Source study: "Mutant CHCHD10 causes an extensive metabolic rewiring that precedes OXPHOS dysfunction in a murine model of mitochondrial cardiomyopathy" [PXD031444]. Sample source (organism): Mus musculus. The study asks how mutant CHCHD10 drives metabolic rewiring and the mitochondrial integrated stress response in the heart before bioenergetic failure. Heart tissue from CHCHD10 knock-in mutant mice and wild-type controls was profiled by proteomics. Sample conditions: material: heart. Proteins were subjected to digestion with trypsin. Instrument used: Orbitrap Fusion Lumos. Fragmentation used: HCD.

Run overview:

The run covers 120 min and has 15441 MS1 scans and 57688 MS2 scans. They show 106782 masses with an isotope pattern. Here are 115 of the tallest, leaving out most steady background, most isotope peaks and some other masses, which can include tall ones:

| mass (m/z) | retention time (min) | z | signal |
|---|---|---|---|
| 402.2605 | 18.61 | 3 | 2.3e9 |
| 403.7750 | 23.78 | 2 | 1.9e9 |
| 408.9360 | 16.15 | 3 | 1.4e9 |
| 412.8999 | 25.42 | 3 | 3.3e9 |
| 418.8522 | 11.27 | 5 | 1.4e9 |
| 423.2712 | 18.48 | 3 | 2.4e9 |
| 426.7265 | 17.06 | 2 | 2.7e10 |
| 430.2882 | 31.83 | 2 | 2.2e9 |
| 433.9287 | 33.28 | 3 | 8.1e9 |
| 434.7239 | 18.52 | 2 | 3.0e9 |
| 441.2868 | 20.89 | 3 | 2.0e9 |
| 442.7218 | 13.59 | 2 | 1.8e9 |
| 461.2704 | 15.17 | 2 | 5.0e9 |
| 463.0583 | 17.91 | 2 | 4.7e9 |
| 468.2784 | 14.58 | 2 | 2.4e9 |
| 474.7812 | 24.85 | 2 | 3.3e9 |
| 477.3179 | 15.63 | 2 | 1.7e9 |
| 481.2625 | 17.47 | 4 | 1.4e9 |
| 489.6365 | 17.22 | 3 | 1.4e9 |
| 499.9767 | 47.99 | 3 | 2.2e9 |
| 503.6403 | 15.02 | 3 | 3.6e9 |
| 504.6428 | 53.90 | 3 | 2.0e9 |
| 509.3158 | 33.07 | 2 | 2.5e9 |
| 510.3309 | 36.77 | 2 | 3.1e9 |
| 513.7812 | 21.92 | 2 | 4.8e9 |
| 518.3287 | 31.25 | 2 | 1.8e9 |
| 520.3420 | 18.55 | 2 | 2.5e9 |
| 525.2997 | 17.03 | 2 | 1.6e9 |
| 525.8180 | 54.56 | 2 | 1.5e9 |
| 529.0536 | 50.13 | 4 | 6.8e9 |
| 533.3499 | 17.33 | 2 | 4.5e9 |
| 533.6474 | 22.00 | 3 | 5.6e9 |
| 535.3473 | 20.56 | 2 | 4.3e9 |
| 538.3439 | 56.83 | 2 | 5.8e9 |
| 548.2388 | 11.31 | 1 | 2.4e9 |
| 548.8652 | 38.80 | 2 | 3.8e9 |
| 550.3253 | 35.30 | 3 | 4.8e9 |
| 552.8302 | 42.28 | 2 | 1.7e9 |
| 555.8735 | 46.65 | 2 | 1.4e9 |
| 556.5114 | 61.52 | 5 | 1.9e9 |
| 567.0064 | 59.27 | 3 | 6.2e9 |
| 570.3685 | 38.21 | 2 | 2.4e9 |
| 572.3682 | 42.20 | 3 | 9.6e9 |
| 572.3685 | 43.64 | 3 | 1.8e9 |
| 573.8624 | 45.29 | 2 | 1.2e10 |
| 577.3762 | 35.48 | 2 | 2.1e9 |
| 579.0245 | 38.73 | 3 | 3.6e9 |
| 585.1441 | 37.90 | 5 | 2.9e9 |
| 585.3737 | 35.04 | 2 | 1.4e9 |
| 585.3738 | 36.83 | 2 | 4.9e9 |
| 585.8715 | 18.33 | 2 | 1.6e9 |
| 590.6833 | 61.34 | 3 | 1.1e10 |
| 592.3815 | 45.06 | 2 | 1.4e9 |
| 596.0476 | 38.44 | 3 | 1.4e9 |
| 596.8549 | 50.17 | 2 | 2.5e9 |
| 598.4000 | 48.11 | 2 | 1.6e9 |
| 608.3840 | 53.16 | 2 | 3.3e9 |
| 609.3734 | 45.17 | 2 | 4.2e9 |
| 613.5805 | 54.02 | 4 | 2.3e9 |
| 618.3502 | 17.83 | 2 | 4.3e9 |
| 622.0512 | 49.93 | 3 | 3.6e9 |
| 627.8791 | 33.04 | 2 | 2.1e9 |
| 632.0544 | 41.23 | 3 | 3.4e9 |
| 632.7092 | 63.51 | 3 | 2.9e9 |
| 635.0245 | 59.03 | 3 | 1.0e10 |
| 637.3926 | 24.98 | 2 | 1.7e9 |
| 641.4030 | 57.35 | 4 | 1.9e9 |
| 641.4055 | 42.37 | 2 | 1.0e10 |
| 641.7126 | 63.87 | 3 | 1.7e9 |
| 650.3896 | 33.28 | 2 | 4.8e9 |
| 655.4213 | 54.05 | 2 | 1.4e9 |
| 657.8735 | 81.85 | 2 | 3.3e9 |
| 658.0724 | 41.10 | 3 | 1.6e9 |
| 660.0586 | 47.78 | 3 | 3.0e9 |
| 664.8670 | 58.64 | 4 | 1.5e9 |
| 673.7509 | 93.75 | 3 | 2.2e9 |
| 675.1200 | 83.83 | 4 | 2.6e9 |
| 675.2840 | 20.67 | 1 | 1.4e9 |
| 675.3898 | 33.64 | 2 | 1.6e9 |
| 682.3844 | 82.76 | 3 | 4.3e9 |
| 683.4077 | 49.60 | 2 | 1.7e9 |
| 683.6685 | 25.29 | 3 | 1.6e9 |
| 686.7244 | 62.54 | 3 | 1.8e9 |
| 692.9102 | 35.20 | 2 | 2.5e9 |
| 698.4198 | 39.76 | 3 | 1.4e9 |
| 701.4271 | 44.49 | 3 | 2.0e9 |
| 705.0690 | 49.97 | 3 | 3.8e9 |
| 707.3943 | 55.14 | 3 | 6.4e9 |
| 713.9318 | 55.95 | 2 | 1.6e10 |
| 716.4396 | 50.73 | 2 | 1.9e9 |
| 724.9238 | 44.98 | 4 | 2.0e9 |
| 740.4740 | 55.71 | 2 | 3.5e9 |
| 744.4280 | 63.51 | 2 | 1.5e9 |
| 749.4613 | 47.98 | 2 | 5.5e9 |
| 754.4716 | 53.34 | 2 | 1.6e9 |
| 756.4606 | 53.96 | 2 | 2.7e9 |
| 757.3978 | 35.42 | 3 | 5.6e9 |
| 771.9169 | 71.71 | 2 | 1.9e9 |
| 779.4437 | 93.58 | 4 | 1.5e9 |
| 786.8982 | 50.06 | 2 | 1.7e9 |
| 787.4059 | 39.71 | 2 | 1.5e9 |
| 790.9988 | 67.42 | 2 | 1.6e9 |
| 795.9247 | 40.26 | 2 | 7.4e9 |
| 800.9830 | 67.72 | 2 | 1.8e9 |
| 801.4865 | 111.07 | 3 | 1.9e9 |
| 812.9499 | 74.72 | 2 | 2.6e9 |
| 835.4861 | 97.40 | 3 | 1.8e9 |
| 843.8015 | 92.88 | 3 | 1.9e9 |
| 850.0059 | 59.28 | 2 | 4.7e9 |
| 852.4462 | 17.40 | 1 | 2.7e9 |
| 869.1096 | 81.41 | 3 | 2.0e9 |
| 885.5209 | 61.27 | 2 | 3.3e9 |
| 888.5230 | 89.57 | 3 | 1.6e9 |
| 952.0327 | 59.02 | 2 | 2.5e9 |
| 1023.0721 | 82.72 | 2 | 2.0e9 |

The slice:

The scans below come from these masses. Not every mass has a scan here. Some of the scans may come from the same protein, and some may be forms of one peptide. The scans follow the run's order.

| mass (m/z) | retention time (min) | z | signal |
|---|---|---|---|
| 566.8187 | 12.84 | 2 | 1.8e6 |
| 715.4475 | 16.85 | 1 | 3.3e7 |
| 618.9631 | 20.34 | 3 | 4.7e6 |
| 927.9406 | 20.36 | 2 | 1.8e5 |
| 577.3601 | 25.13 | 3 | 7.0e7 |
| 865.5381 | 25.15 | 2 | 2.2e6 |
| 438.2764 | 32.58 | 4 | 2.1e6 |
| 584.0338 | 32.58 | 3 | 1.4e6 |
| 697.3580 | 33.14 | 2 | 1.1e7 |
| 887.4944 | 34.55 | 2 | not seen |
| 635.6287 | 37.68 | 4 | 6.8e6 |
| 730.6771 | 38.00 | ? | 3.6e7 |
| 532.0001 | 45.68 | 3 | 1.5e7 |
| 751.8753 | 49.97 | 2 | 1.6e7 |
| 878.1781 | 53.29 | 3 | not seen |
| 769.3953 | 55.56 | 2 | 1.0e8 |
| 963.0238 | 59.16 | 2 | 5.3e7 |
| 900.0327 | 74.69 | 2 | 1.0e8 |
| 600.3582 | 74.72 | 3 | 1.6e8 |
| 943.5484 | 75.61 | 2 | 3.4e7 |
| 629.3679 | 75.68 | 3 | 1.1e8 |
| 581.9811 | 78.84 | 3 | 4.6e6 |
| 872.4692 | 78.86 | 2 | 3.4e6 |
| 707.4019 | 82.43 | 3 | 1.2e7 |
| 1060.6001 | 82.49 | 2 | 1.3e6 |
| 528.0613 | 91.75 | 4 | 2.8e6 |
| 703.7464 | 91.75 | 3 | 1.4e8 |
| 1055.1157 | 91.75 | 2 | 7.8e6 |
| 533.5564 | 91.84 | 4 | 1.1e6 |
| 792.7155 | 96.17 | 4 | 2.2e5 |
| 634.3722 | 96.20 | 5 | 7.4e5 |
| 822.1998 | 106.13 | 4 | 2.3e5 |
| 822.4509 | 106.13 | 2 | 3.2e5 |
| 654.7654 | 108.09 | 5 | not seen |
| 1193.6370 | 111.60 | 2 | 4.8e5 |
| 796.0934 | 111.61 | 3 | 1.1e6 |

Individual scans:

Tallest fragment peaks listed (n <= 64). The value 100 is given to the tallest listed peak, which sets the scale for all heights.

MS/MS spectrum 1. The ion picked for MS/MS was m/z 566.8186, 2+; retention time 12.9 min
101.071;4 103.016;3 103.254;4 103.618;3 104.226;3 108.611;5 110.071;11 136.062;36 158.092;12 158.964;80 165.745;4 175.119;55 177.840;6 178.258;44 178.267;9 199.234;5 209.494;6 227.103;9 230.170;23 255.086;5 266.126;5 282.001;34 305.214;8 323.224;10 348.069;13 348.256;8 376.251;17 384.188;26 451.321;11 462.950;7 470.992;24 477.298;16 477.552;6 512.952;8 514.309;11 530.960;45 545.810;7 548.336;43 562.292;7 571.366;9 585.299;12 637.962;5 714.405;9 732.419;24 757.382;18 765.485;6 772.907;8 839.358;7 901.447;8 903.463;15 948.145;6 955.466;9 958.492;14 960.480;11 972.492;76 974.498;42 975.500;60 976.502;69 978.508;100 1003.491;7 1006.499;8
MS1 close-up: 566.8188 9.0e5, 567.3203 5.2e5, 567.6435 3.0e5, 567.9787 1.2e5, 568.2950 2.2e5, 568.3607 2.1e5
Peak assignments: y1 175.119, y5 585.299, y7 757.382, b1 376.251, b2 477.298, b3 548.336, b5 732.419, y1-NH3 158.092, y3-NH3 384.188, b5-H2O 714.405, a1 348.256, tag ion 305.214
Possible identities:
  [TMTpro]-ATAPSPER | 0.95

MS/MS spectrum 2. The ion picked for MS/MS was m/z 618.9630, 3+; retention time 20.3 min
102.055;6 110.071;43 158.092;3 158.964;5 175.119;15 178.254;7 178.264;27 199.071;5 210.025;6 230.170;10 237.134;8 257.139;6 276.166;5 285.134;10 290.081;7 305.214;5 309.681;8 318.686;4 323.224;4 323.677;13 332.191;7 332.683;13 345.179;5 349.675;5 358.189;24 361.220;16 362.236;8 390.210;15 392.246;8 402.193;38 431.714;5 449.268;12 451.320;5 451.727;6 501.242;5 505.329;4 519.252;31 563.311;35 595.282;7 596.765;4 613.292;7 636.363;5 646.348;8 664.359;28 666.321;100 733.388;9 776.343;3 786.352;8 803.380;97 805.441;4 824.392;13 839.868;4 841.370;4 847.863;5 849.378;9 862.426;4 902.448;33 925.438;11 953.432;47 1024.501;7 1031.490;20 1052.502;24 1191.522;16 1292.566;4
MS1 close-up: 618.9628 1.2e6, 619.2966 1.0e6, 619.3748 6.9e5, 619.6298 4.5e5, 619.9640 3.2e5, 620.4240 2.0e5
Peak assignments: y1 175.119, y2 276.166, y3 390.210, y4 519.252, y5 666.321, y6 803.380, y6++ 402.193, y7 902.448, y7++ 451.727, y8 1031.490, y9 1191.522, y10 1292.566, b1 362.236, b2 449.268, b3 563.311, b4 664.359, b5 824.392, b6 953.432, b7 1052.502, b8++ 595.282, y1-NH3 158.092, y4-H2O 501.242, y6-NH3 786.352, b4-H2O 646.348, a4 636.363, a6 925.438, a7 1024.501, parent-NH3+++ 613.292, internal VH 237.134, internal HF-CO 257.139, internal HF 285.134, internal C[Carbamidomethyl]E 290.081, imm(E) 102.055, imm(H) 110.071, tag ion 305.214
Possible identities:
  [TMTpro]-GSNTC[Carbamidomethyl]EVHFENTR | 0.99

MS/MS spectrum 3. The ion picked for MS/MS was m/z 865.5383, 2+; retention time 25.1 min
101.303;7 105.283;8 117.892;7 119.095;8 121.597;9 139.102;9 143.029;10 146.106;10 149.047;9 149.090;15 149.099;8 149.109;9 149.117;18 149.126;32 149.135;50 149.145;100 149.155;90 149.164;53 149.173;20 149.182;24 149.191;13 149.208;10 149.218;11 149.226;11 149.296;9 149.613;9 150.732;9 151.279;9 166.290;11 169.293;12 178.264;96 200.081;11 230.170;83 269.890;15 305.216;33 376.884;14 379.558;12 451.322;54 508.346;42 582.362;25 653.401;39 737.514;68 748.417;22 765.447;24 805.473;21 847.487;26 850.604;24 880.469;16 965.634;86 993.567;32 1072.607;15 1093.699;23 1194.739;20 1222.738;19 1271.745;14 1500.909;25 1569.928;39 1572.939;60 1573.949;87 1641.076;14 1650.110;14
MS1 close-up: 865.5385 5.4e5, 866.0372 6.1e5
Peak assignments: y1 451.322, y2 508.346, y4 765.447, y5 880.469, y6 993.567, b1 737.514, b2 850.604, b3 965.634, b4 1093.699, b5 1222.738, y4-NH3 748.417, a5 1194.739, tag ion 305.216
Possible identities:
  [TMTpro]-K[TMTpro]IDQEGK[TMTpro] | 0.99

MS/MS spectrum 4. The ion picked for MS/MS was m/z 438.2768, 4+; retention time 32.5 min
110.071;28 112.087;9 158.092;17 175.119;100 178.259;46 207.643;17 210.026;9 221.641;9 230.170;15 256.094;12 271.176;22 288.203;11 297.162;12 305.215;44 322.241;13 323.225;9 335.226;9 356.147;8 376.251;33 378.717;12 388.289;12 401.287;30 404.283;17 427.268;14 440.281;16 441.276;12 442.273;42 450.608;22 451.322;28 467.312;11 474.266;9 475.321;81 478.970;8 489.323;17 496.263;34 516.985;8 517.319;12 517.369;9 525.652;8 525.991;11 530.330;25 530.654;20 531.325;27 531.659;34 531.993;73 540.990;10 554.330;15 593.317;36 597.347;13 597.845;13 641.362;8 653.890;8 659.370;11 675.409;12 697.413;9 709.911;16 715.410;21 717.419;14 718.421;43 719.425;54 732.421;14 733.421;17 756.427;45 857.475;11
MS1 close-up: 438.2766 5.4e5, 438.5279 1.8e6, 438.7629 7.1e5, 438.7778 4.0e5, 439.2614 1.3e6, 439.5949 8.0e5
Peak assignments: y1 175.119, y2 288.203, y3 401.287, y4 530.330, y5 659.370, y6 756.427, y6++ 378.717, y7 857.475, b6++ 675.409, b6+++ 450.608, b8+++ 525.991, y1-NH3 158.092, y2-NH3 271.176, y5-H2O 641.362, b3-NH3++ 489.323, internal PEE 356.147, imm(R-NH3) 112.087, tag ion 305.215
Possible identities:
  [TMTpro]-RK[TMTpro]TPEELLR | 0.99

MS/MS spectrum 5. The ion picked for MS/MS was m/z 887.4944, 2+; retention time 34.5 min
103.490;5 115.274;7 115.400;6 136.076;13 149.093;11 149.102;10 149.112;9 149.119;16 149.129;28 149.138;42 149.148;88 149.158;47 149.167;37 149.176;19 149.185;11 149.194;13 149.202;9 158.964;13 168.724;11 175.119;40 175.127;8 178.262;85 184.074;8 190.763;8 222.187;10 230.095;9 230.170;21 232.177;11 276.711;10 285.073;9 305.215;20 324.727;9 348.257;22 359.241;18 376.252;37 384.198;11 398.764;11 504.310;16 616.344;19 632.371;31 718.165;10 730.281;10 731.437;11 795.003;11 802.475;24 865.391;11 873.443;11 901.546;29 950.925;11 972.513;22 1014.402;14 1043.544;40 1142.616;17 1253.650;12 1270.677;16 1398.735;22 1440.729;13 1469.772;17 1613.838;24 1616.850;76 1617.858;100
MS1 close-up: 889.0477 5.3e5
Peak assignments: y1 175.119, y3 359.241, y5 616.344, y7 873.443, y8 972.513, y9 1043.544, y10 1142.616, y11 1270.677, y12 1398.735, b1 376.252, b2 504.310, b3 632.371, b4 731.437, b5 802.475, b6 901.546, y11-NH3 1253.650, a1 348.257, tag ion 305.215
Possible identities:
  [TMTpro]-AQQVAVQEQEIAR | 0.99

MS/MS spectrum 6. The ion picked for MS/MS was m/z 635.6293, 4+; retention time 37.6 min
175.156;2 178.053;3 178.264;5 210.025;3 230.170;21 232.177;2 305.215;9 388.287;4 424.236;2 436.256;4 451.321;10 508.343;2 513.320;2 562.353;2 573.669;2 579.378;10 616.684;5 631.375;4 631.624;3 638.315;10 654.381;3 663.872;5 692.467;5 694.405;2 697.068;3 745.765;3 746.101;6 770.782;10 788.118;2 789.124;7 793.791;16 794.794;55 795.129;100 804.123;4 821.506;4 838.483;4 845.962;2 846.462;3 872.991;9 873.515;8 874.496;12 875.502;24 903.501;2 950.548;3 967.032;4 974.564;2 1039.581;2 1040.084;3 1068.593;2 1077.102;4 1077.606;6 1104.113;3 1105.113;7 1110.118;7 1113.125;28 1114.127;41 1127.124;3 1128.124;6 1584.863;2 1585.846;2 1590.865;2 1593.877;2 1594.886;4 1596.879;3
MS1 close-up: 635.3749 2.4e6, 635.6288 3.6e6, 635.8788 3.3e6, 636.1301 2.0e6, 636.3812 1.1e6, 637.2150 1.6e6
Peak assignments: y1 451.321, y2 579.378, y3 692.467, y4 821.506, y5 950.548, b1 436.256, b3 638.315, b7+++ 573.669, b8+++ 616.684, b9+++ 654.381, b10+++ 697.068, y2-NH3 562.353, parent-NH3++++ 631.375, tag ion 305.215, parent-NH3++++ isotope 631.624
Possible identities:
  [TMTpro]-MSDSK[TMTpro]K[TMTpro]EELQK[TMTpro] | 0.90

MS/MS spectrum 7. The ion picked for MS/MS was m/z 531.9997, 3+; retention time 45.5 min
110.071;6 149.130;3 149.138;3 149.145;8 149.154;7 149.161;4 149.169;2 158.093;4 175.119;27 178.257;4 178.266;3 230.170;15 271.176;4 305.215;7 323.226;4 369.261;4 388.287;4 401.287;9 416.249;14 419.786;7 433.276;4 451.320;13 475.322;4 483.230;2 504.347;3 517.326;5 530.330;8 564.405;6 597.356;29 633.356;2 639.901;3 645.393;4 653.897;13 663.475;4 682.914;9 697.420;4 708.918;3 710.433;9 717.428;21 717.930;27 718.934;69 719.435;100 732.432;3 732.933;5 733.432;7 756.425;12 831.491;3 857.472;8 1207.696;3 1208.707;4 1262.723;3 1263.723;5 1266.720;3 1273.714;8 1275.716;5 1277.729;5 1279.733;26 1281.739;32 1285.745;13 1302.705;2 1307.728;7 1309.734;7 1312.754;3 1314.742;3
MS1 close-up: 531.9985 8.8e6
Relative to scan 4, the neutral mass is about 156.10 Da lighter. Shared peaks include scan 4's y1, y3, y4, y6 and y7. Shifted by that mass, divided by the ion's charge: that scan's b6++ to 597.356 (b5++ here).
Peak assignments: y1 175.119, y3 401.287, y4 530.330, y6 756.425, y7 857.472, b1++ 369.261, b2++ 419.786, b5++ 597.356, b6++ 653.897, b7++ 710.433, y1-NH3 158.093, y2-NH3 271.176, tag ion 305.215
Possible identities:
  [TMTpro]-K[TMTpro]TPEELLR | 0.99

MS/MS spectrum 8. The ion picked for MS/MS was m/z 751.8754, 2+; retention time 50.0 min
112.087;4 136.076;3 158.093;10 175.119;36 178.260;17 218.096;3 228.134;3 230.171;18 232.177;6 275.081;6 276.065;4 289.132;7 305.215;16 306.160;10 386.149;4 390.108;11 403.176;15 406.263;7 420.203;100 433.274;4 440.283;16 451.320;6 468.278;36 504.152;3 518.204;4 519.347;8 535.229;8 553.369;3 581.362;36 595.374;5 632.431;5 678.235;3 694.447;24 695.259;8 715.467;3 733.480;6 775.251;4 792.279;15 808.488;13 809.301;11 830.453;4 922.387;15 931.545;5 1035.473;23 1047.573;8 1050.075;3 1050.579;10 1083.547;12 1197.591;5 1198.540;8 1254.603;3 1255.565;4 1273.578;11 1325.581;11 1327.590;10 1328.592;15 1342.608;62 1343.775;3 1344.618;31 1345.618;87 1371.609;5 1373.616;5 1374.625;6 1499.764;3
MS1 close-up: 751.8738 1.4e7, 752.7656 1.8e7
Peak assignments: y1 175.119, y2 306.160, y3 420.203, y4 535.229, y5 695.259, y6 809.301, y7 922.387, y8 1035.473, b1 468.278, b2 581.362, b3 694.447, b4 808.488, b6 1083.547, b7 1197.591, y1-NH3 158.093, y2-NH3 289.132, y3-NH3 403.176, y4-NH3 518.204, y5-NH3 678.235, y6-NH3 792.279, a1 440.283, a2 553.369, internal LN 228.134, internal NC[Carbamidomethyl] 275.081, internal C[Carbamidomethyl]D 276.065, internal NC[Carbamidomethyl]D 390.108, internal NC[Carbamidomethyl]DN 504.152, imm(R-NH3) 112.087, imm(Y) 136.076, tag ion 305.215
Possible identities:
  [TMTpro]-YLLNC[Carbamidomethyl]DNMR | 0.99

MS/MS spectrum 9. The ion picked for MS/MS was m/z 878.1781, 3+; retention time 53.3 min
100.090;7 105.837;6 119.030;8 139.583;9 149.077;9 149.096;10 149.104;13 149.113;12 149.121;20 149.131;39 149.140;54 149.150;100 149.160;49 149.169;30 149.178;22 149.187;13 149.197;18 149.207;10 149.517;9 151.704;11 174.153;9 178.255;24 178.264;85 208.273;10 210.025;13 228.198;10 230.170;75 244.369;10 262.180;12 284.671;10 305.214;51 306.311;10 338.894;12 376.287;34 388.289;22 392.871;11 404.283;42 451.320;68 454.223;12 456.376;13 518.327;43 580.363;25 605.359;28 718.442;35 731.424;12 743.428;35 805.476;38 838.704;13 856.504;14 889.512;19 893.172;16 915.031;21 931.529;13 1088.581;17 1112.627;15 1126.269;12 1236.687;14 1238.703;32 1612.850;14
Peak assignments: y1 451.320, y2 580.363, y3 743.428, y4 856.504, y6 1112.627, b1 404.283, b2 518.327, b3 605.359, b4 718.442, b5 805.476, b8 1088.581, a1 376.287, tag ion 305.214
Possible identities:
  [TMTpro]-VNSLSPADK[TMTpro]QQIYEK[TMTpro] | 0.99

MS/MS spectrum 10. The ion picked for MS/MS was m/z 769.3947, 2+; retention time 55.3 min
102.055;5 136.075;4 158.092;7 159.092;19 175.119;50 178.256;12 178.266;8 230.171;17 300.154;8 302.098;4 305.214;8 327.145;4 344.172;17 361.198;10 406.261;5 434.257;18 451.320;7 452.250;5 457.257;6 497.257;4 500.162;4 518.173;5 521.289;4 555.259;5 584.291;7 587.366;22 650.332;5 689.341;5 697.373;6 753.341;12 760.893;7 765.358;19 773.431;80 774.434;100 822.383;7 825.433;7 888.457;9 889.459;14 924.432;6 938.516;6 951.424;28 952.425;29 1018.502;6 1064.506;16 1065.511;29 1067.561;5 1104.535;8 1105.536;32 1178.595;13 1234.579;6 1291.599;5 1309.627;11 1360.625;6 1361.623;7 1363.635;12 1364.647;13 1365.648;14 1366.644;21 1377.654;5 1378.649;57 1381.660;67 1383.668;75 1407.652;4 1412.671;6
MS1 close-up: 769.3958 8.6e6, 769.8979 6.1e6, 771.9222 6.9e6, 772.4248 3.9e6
Peak assignments: y1 175.119, y2 361.198, y4 587.366, y6 773.431, y7 888.457, y9 1104.535, b1 434.257, b2 521.289, b3 650.332, b4 765.358, b5 822.383, b6 951.424, b7 1064.506, y1-NH3 158.092, y2-NH3 344.172, y3-NH3 457.257, a1 406.261, internal GEL 300.154, internal EDG 302.098, imm(E) 102.055, imm(W) 159.092, tag ion 305.214, b6 isotope 952.425
Possible identities:
  [TMTpro]-ESEDGELLWR | 0.99

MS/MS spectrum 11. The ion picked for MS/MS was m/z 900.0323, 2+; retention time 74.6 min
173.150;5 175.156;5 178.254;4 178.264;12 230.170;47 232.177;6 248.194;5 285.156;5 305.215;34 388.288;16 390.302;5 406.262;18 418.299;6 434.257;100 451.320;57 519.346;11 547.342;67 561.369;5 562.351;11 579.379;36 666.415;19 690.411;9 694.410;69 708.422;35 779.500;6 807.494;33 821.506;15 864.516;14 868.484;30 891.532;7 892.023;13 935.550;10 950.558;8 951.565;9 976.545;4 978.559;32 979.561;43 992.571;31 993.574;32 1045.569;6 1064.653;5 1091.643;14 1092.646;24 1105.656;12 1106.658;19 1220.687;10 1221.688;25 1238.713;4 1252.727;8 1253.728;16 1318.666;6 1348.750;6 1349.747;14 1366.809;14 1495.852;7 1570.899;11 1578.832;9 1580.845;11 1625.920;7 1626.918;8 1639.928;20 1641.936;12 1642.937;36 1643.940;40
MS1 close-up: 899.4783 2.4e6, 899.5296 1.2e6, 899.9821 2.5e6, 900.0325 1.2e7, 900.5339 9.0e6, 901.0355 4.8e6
Peak assignments: y1 451.320, y2 579.379, y3 708.422, y4 821.506, y5 935.550, y6 992.571, y7 1105.656, y8 1252.727, b1 434.257, b2 547.342, b3 694.410, b4 807.494, b5 864.516, b6 978.559, b7 1091.643, b8 1220.687, b9 1348.750, y2-H2O 561.369, y2-NH3 562.351, y3-H2O 690.411, a1 406.262, a2 519.346, a3 666.415, a4 779.500, a6 950.558, internal LGN 285.156, tag ion 305.215, a6 isotope 951.565, y6 isotope 993.574
Possible identities:
  [TMTpro]-ELFLGNIEQK[TMTpro] | 0.99

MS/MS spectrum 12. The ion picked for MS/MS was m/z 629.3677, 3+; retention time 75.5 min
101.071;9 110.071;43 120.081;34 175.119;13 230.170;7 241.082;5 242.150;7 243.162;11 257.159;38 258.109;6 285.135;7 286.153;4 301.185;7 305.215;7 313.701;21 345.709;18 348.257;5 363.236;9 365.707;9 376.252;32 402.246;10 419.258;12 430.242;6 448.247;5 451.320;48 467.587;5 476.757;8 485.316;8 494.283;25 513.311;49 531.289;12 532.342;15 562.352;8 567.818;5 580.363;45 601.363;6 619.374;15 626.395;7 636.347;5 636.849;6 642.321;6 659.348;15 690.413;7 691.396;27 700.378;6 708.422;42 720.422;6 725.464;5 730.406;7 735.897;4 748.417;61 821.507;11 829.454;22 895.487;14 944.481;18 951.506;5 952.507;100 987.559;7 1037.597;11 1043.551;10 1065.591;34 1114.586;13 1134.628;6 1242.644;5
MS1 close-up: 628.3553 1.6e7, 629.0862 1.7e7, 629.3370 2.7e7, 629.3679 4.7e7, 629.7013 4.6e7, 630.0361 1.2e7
Peak assignments: y1 451.320, y2 580.363, y3 708.422, y4 821.507, b1 419.258, b2 532.342, b3 619.374, b4 748.417, b5 895.487, b6 952.507, b7 1065.591, y2-H2O 562.352, y3-H2O 690.413, y3-NH3 691.396, y3-H2O++ 345.709, b3-H2O 601.363, b4-H2O 730.406, a4 720.422, a7 1037.597, internal IQ 242.150, internal QE 258.109, imm(Q) 101.071, imm(F) 120.081, tag ion 305.215
Possible identities:
  [TMTpro]-NLSEFGLIQEK[TMTpro] | 0.99
Likely co-fragmented peptide: [TMTpro]-AHLVFDFHQAVDGLQEVQR (4+), giving y1 175.119, y3 402.246, b2 513.311, y4 531.289, b3 626.395, y5 659.348, b4 725.464, y7 829.454, y8 944.481, b6 987.559, y9 1043.551, y10 1114.586, b7 1134.628, y11 1242.644

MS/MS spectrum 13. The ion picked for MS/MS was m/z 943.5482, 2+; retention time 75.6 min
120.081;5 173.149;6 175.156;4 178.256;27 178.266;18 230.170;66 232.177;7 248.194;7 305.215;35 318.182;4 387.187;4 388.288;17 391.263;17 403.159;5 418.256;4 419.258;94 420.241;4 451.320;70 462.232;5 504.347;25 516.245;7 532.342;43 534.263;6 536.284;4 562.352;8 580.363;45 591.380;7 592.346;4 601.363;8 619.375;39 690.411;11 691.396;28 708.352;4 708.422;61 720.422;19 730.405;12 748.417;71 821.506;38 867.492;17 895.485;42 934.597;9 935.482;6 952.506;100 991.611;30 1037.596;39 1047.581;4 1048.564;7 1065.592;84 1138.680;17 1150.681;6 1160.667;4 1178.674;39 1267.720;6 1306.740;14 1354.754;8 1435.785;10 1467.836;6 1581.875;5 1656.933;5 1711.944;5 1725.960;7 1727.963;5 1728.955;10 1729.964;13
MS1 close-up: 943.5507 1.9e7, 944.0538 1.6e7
Same neutral mass as scan 12, in a different charge state and at about the same time. Shared peaks include scan 12's b4, b5, b6, b7, y1, y2, y3 and y4.
Peak assignments: y1 451.320, y2 580.363, y3 708.422, y4 821.506, y5 934.597, y6 991.611, y7 1138.680, y8 1267.720, y9 1354.754, y10 1467.836, b1 419.258, b2 532.342, b3 619.375, b4 748.417, b5 895.485, b6 952.506, b7 1065.592, b8 1178.674, b9 1306.740, b10 1435.785, y2-H2O 562.352, y3-H2O 690.411, y3-NH3 691.396, b3-H2O 601.363, b4-H2O 730.405, b6-NH3 935.482, b7-H2O 1047.581, b7-NH3 1048.564, b8-H2O 1160.667, a1 391.263, a2 504.347, a3 591.380, a4 720.422, a5 867.492, a7 1037.596, a8 1150.681, internal FGL 318.182, imm(F) 120.081, tag ion 305.215
Possible identities:
  [TMTpro]-NLSEFGLIQEK[TMTpro] | 0.99

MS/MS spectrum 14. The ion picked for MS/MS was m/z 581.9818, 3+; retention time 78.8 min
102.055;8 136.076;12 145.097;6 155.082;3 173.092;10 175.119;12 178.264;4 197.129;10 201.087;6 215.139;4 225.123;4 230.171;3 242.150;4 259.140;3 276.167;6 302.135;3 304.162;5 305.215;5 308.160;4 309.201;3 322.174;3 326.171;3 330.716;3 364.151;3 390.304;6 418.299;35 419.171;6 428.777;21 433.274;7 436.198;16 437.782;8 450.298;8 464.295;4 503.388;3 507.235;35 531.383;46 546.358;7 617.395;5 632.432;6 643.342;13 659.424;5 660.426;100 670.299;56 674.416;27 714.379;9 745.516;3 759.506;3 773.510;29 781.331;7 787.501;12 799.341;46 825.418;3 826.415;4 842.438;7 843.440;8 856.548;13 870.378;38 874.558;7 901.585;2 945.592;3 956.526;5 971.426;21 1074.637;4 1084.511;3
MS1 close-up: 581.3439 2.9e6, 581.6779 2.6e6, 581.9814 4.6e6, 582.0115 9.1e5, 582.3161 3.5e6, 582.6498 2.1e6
Peak assignments: y1 175.119, y2 276.167, y3 436.198, y4 507.235, y5 670.299, y6 799.341, y7 870.378, y8 971.426, y9 1084.511, b1 418.299, b2 531.383, b3 660.426, b4 773.510, b5 874.558, b6 945.592, b7 1074.637, y2-NH3 259.140, y3-NH3 419.171, y6-H2O 781.331, b5-H2O 856.548, a1 390.304, a2 503.388, a3 632.432, a4 745.516, internal TA-CO 145.097, internal TA-H2O 155.082, internal TA 173.092, internal LT-H2O 197.129, internal AE 201.087, internal LT 215.139, internal TAE 302.135, internal AEY 364.151, imm(E) 102.055, imm(Y) 136.076, tag ion 305.215
Possible identities:
  [TMTpro]-LIELTAEYAC[Carbamidomethyl]TR | 0.99
Likely co-fragmented peptide: [TMTpro]-QLAGILQAPLEER (3+), giving y2 304.162, b2 546.358, b3 617.395, y5 643.342, b4 674.416, y6 714.379, b5 787.501, y7 842.438

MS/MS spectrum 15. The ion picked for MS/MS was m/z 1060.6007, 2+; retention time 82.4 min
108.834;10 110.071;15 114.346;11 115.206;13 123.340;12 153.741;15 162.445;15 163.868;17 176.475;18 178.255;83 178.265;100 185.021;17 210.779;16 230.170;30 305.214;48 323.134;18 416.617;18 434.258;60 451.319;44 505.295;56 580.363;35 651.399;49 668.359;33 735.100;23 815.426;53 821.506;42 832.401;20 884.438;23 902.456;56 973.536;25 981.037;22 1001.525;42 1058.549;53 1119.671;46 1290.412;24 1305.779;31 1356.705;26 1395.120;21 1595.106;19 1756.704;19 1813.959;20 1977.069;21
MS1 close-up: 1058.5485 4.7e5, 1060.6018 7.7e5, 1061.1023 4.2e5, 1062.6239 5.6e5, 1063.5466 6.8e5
Peak assignments: y1 451.319, y2 580.363, y3 651.399, y5 821.506, y8 1119.671, y10 1305.779, b1 434.258, b2 505.295, b3 668.359, b4 815.426, b5 902.456, b6 1001.525, b7 1058.549, b10 1356.705, b5-H2O 884.438, a6 973.536, tag ion 305.214
Possible identities:
  [TMTpro]-EAYFSVGLQGIAEK[TMTpro] | 0.99

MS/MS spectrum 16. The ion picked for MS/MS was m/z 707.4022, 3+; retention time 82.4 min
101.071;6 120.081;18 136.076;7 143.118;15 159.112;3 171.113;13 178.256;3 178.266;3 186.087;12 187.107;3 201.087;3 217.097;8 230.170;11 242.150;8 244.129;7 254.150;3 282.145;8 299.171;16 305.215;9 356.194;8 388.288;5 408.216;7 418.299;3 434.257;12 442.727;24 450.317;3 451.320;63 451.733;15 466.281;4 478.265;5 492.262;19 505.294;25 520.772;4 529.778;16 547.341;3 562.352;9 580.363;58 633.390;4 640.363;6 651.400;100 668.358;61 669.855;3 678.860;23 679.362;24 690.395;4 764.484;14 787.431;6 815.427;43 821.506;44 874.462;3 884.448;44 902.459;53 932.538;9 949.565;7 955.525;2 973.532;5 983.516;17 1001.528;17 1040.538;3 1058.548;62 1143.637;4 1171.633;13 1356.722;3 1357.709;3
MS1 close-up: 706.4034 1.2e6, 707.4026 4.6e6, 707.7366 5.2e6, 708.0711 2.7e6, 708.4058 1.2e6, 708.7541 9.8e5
Same neutral mass as scan 15, at another charge and at about the same time. The peaks in common include that scan's b5, b6, b7, b10, y1, y2, y3 and y5.
Peak assignments: y1 451.320, y2 580.363, y3 651.400, y4 764.484, y5 821.506, y6 949.565, b1 434.257, b2 505.294, b3 668.358, b4 815.427, b5 902.459, b6 1001.528, b7 1058.548, b8 1171.633, b10 1356.722, y2-H2O 562.352, y3-H2O 633.390, y6-NH3 932.538, y6-H2O++ 466.281, b5-H2O 884.448, b6-H2O 983.516, b7-H2O 1040.538, a3 640.363, a4 787.431, a5 874.462, a6 973.532, a8 1143.637, internal GL-CO 143.118, internal SV-CO 159.112, internal GL 171.113, internal QG 186.087, internal SV 187.107, internal AE 201.087, internal LQ 242.150, internal SVG 244.129, internal GLQ 299.171, internal GLQG 356.194, imm(Q) 101.071, imm(F) 120.081, imm(Y) 136.076, tag ion 305.215
Possible identities:
  [TMTpro]-EAYFSVGLQGIAEK[TMTpro] | 0.99

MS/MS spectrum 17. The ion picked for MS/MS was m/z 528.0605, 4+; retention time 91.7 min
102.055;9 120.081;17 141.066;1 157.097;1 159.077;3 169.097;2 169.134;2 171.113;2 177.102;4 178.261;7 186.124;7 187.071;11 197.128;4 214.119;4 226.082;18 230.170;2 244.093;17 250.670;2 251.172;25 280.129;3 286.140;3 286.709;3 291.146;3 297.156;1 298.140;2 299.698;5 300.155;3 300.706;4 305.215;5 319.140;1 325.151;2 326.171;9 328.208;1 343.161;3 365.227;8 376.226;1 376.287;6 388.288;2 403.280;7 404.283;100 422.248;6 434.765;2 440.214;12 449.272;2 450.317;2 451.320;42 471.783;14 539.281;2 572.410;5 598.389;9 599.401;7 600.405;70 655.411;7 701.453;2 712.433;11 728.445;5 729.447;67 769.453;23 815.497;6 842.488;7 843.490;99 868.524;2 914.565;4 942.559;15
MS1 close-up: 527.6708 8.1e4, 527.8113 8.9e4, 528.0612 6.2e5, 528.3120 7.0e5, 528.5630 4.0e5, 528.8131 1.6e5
Peak assignments: y1 451.320, y2 598.389, y2++ 299.698, y3 655.411, y3++ 328.208, y4 712.433, y5 769.453, y6 868.524, y6++ 434.765, b1 404.283, b3 600.405, b4 729.447, b5 843.490, b6 942.559, a1 376.287, a3 572.410, a4 701.453, a5 815.497, a6 914.565, internal VG 157.097, internal GE-CO 159.077, internal PV-CO 169.134, internal LG 171.113, internal NV-CO 186.124, internal GE 187.071, internal PV 197.128, internal NV 214.119, internal EN-H2O 226.082, internal EN 244.093, internal GEV 286.140, internal LGE 300.155, internal GGGF 319.140, internal VEN-H2O 325.151, internal PVE 326.171, internal VEN 343.161, internal PVEN 440.214, internal PVENV 539.281, imm(E) 102.055, imm(F) 120.081, tag ion 305.215
Possible identities:
  [TMTpro]-VPVENVLGEVGGGFK[TMTpro] | 0.99

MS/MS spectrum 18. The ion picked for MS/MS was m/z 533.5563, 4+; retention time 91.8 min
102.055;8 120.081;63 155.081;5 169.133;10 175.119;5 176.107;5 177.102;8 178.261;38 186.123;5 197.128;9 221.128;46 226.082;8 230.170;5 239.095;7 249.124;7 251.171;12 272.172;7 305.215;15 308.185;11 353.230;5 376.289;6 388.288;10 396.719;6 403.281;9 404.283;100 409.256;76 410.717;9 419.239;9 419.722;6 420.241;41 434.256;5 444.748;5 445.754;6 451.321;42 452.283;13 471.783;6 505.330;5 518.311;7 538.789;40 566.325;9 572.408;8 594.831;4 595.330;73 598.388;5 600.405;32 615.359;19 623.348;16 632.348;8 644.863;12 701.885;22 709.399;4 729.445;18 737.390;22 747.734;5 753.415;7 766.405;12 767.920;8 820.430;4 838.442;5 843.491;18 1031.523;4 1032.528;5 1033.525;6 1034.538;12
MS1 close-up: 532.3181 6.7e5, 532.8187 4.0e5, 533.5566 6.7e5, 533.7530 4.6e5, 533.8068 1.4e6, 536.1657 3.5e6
Against scan 17, this peptide measures about 21.98 Da heavier. Shared peaks include that scan's b1, b3, b4, b5, y1 and y2.
Peak assignments: y1 451.321, y2 598.388, y8++ 538.789, y9++ 595.330, y10++ 644.863, y11++ 701.885, y12++ 766.405, b1 404.283, b3 600.405, b4 729.445, b5 843.491, a1 376.289, a3 572.408, internal PV-CO 169.133, internal PV 197.128, imm(E) 102.055, imm(F) 120.081, tag ion 305.215
Possible identities:
  [TMTpro]-VPVENVLGEVGGGFK[TMTpro], carrying a sodium ion in place of a proton (+21.982 Da) at an undetermined site | 0.90

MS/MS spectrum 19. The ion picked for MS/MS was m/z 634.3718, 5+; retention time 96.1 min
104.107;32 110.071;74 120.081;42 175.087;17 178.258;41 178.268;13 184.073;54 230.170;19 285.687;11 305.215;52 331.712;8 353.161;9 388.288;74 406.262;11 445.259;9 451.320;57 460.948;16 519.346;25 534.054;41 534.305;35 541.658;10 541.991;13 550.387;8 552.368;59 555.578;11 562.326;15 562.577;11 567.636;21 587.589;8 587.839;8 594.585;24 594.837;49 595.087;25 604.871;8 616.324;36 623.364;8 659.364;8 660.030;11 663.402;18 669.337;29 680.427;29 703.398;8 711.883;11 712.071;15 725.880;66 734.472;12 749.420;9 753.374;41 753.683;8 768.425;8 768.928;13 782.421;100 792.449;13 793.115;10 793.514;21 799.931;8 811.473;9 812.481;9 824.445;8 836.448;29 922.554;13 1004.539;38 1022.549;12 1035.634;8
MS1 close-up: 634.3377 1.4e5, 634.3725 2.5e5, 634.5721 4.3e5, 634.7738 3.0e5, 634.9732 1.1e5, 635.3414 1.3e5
Peak assignments: y1 451.320, y2 552.368, y3 680.427, y4 793.514, y5 922.554, y6 1035.634, y7++ 734.472, b4 753.374, b9++ 669.337, b10++ 725.880, b11++ 782.421, b12+++ 567.636, b15+++ 792.449, y3-NH3 663.402, y3-H2O++ 331.712, imm(H) 110.071, imm(F) 120.081, tag ion 305.215
Possible identities:
  [TMTpro]-GFEDDRIEALLHK[TMTpro]IEIQTK[TMTpro] | 0.99

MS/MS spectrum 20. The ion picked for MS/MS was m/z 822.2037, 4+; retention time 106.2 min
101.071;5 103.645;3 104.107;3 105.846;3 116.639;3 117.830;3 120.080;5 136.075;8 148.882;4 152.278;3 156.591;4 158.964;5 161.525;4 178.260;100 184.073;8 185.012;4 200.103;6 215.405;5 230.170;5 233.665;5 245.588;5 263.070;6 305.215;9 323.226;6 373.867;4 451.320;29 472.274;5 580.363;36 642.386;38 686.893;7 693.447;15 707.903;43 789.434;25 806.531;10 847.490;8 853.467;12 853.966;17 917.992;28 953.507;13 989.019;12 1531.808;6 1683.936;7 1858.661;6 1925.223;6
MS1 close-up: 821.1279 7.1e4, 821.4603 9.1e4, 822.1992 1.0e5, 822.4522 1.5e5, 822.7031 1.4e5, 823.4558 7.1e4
Peak assignments: y1 451.320, y2 580.363, y3 693.447, y4 806.531, b6++ 642.386, b7++ 707.903, b8++ 789.434, b9++ 853.467, b10++ 917.992, b11++ 953.507, b12++ 989.019, internal AQ 200.103, internal DM[Oxidation] 263.070, imm(Q) 101.071, imm(F) 120.080, imm(Y) 136.075, tag ion 305.215, b9++ isotope 853.966
Possible identities:
  [TMTpro]-K[TMTpro]AEAFQMYQEAAQLDM[Oxidation]LLEK[TMTpro] | 0.90

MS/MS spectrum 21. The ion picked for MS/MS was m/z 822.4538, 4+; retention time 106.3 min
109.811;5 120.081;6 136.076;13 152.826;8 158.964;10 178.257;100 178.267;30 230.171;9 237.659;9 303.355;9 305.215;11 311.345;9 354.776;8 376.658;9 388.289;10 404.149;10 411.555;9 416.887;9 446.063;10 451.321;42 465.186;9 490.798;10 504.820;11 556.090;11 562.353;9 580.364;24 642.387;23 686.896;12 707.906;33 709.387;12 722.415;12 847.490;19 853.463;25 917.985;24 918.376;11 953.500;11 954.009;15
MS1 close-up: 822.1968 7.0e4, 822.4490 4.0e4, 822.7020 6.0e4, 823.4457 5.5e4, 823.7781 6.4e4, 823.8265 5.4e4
Peak assignments: y1 451.321, y2 580.364, b4++ 504.820, b6++ 642.387, b7++ 707.906, b9++ 853.463, b10++ 917.985, b11++ 953.500, y2-H2O 562.353, imm(F) 120.081, imm(Y) 136.076, tag ion 305.215, b11++ isotope 954.009
Possible identities:
  [TMTpro]-K[TMTpro]AEAFQMYQEAAQLDM[Oxidation]LLEK[TMTpro] via the M+1 peak | 0.90

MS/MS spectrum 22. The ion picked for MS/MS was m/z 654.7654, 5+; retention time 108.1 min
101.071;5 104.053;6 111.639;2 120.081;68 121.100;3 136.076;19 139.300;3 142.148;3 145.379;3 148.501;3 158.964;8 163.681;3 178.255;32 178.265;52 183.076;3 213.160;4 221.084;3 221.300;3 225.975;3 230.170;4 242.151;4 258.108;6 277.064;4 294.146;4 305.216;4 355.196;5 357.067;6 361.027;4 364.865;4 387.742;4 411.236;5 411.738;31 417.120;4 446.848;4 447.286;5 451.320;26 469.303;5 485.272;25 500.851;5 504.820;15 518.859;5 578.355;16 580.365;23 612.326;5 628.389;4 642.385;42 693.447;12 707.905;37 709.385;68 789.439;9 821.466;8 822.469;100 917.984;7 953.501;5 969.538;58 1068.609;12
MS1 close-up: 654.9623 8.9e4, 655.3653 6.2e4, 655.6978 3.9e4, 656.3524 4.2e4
Compared with scan 20, this peptide measures about 16.00 Da lighter. Shared peaks include that scan's b6++, b7++, b8++, b10++, b11++, y1, y2 and y3.
Peak assignments: y1 451.320, y2 580.365, y3 693.447, b3++ 469.303, b4++ 504.820, b5++ 578.355, b6++ 642.385, b7++ 707.905, b8++ 789.439, b10++ 917.984, b11++ 953.501, imm(Q) 101.071, imm(M) 104.053, imm(F) 120.081, imm(Y) 136.076, tag ion 305.216
Possible identities:
  [TMTpro]-K[TMTpro]AEAFQMYQEAAQLDMLLEK[TMTpro] | 0.90

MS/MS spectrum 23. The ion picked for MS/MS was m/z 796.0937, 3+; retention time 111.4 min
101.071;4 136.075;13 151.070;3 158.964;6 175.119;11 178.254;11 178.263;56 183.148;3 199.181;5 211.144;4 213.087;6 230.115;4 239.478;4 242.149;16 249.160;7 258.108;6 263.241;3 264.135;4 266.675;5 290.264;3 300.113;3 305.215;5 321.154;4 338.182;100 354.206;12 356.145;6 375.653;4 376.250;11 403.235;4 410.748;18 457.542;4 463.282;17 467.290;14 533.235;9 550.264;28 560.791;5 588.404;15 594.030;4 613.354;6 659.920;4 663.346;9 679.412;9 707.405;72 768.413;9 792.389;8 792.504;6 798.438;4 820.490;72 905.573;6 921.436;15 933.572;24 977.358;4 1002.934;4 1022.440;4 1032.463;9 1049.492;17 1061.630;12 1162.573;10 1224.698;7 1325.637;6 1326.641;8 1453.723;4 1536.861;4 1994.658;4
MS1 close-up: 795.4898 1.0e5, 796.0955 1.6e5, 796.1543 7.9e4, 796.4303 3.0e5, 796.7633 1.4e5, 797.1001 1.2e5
Peak assignments: y1 175.119, y2 338.182, y4 550.264, y5 663.346, y6 792.389, y7 921.436, y8 1049.492, y9 1162.573, y10 1325.637, b1 376.250, b2 463.282, b4 707.405, b5 820.490, b6 933.572, b7 1061.630, b8 1224.698, y2-NH3 321.154, y4-NH3 533.235, y8-NH3 1032.463, a4 679.412, a6 905.573, internal IP-CO 183.148, internal IP 211.144, internal PD 213.087, internal QE-CO 230.115, internal LQ 242.149, internal QE 258.108, imm(Q) 101.071, imm(Y) 136.075, tag ion 305.215, y10 isotope 1326.641
Possible identities:
  [TMTpro]-ASPFLLQYIQEEIPDYR | 0.99

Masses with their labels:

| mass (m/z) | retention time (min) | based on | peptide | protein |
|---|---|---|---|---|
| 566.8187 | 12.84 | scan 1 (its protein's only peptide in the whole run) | [TMTpro]-ATAPSPER | Stard7 (rests on one peptide) |
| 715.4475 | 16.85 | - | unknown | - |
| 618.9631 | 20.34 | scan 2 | [TMTpro]-GSNTC[Carbamidomethyl]EVHFENTR | Acad9 |
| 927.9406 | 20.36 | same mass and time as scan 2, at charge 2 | [TMTpro]-GSNTC[Carbamidomethyl]EVHFENTR | Acad9 |
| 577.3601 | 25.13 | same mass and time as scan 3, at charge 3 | [TMTpro]-K[TMTpro]IDQEGK[TMTpro] | Acad9 |
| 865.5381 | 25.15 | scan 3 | [TMTpro]-K[TMTpro]IDQEGK[TMTpro] | Acad9 |
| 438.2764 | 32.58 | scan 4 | [TMTpro]-RK[TMTpro]TPEELLR | Chmp2a |
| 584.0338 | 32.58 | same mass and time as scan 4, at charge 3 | [TMTpro]-RK[TMTpro]TPEELLR | Chmp2a |
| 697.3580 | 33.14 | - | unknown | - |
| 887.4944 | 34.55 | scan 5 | [TMTpro]-AQQVAVQEQEIAR | Flot1 |
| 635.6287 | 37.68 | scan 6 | [TMTpro]-MSDSK[TMTpro]K[TMTpro]EELQK[TMTpro] | Erp29 |
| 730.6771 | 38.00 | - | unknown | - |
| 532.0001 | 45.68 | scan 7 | [TMTpro]-K[TMTpro]TPEELLR | Chmp2a |
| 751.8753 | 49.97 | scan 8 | [TMTpro]-YLLNC[Carbamidomethyl]DNMR | Pitrm1 |
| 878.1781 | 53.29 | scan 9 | [TMTpro]-VNSLSPADK[TMTpro]QQIYEK[TMTpro] | Pitrm1 |
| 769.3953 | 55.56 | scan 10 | [TMTpro]-ESEDGELLWR | Rmdn1 |
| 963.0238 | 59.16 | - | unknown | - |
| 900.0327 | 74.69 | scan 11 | [TMTpro]-ELFLGNIEQK[TMTpro] | Acad9 |
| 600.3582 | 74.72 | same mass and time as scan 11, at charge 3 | [TMTpro]-ELFLGNIEQK[TMTpro] | Acad9 |
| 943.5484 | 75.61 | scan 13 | [TMTpro]-NLSEFGLIQEK[TMTpro] | Acad9 |
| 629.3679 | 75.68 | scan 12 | [TMTpro]-NLSEFGLIQEK[TMTpro] | Acad9 |
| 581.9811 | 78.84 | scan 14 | [TMTpro]-LIELTAEYAC[Carbamidomethyl]TR | Acad9 |
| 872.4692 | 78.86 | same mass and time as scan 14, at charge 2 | [TMTpro]-LIELTAEYAC[Carbamidomethyl]TR | Acad9 |
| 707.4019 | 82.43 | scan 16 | [TMTpro]-EAYFSVGLQGIAEK[TMTpro] | Pitrm1 |
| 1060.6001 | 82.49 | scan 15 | [TMTpro]-EAYFSVGLQGIAEK[TMTpro] | Pitrm1 |
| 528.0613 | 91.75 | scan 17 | [TMTpro]-VPVENVLGEVGGGFK[TMTpro] | Acad9 |
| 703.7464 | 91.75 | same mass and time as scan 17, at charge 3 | [TMTpro]-VPVENVLGEVGGGFK[TMTpro] | Acad9 |
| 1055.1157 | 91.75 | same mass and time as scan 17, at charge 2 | [TMTpro]-VPVENVLGEVGGGFK[TMTpro] | Acad9 |
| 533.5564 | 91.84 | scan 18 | [TMTpro]-VPVENVLGEVGGGFK[TMTpro] plus a sodium ion in place of a proton (+21.982 Da), site not determined | Acad9 |
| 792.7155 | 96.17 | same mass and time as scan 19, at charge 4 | [TMTpro]-GFEDDRIEALLHK[TMTpro]IEIQTK[TMTpro] | Pitrm1 |
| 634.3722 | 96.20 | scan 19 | [TMTpro]-GFEDDRIEALLHK[TMTpro]IEIQTK[TMTpro] | Pitrm1 |
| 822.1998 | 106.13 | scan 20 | [TMTpro]-K[TMTpro]AEAFQMYQEAAQLDM[Oxidation]LLEK[TMTpro] | Flot1 |
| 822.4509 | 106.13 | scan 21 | [TMTpro]-K[TMTpro]AEAFQMYQEAAQLDM[Oxidation]LLEK[TMTpro] via the M+1 peak | Flot1 |
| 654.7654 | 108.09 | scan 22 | [TMTpro]-K[TMTpro]AEAFQMYQEAAQLDMLLEK[TMTpro] | Flot1 |
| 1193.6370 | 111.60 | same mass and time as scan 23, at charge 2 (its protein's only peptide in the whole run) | [TMTpro]-ASPFLLQYIQEEIPDYR | Prpsap2 (rests on one peptide) |
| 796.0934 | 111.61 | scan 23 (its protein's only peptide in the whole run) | [TMTpro]-ASPFLLQYIQEEIPDYR | Prpsap2 (rests on one peptide) |

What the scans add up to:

- Scans 2, 3, 11, 12, 13, 14, 17 and 18: 6 peptides of Complex I assembly factor ACAD9, mitochondrial (Acad9, Q8JZN5). These scans cover residues 46-55, 90-96, 271-298, 322-333 and 339-349 of its 625 residues.
- Scans 4 and 7: 2 peptides of Charged multivesicular body protein 2a (Chmp2a, Q9DB34). These scans cover residues 8-16 of its 222 residues.
- Scans 5, 20, 21 and 22: 2 peptides of Flotillin-1 (Flot1, O08917). These scans cover residues 262-274 and 341-360 of its 428 residues.
- Scans 8, 9, 15, 16 and 19: 4 peptides of Presequence protease, mitochondrial (Pitrm1, Q8K411). These scans cover residues 386-399, 419-437, 526-540 and 771-779 of its 1036 residues.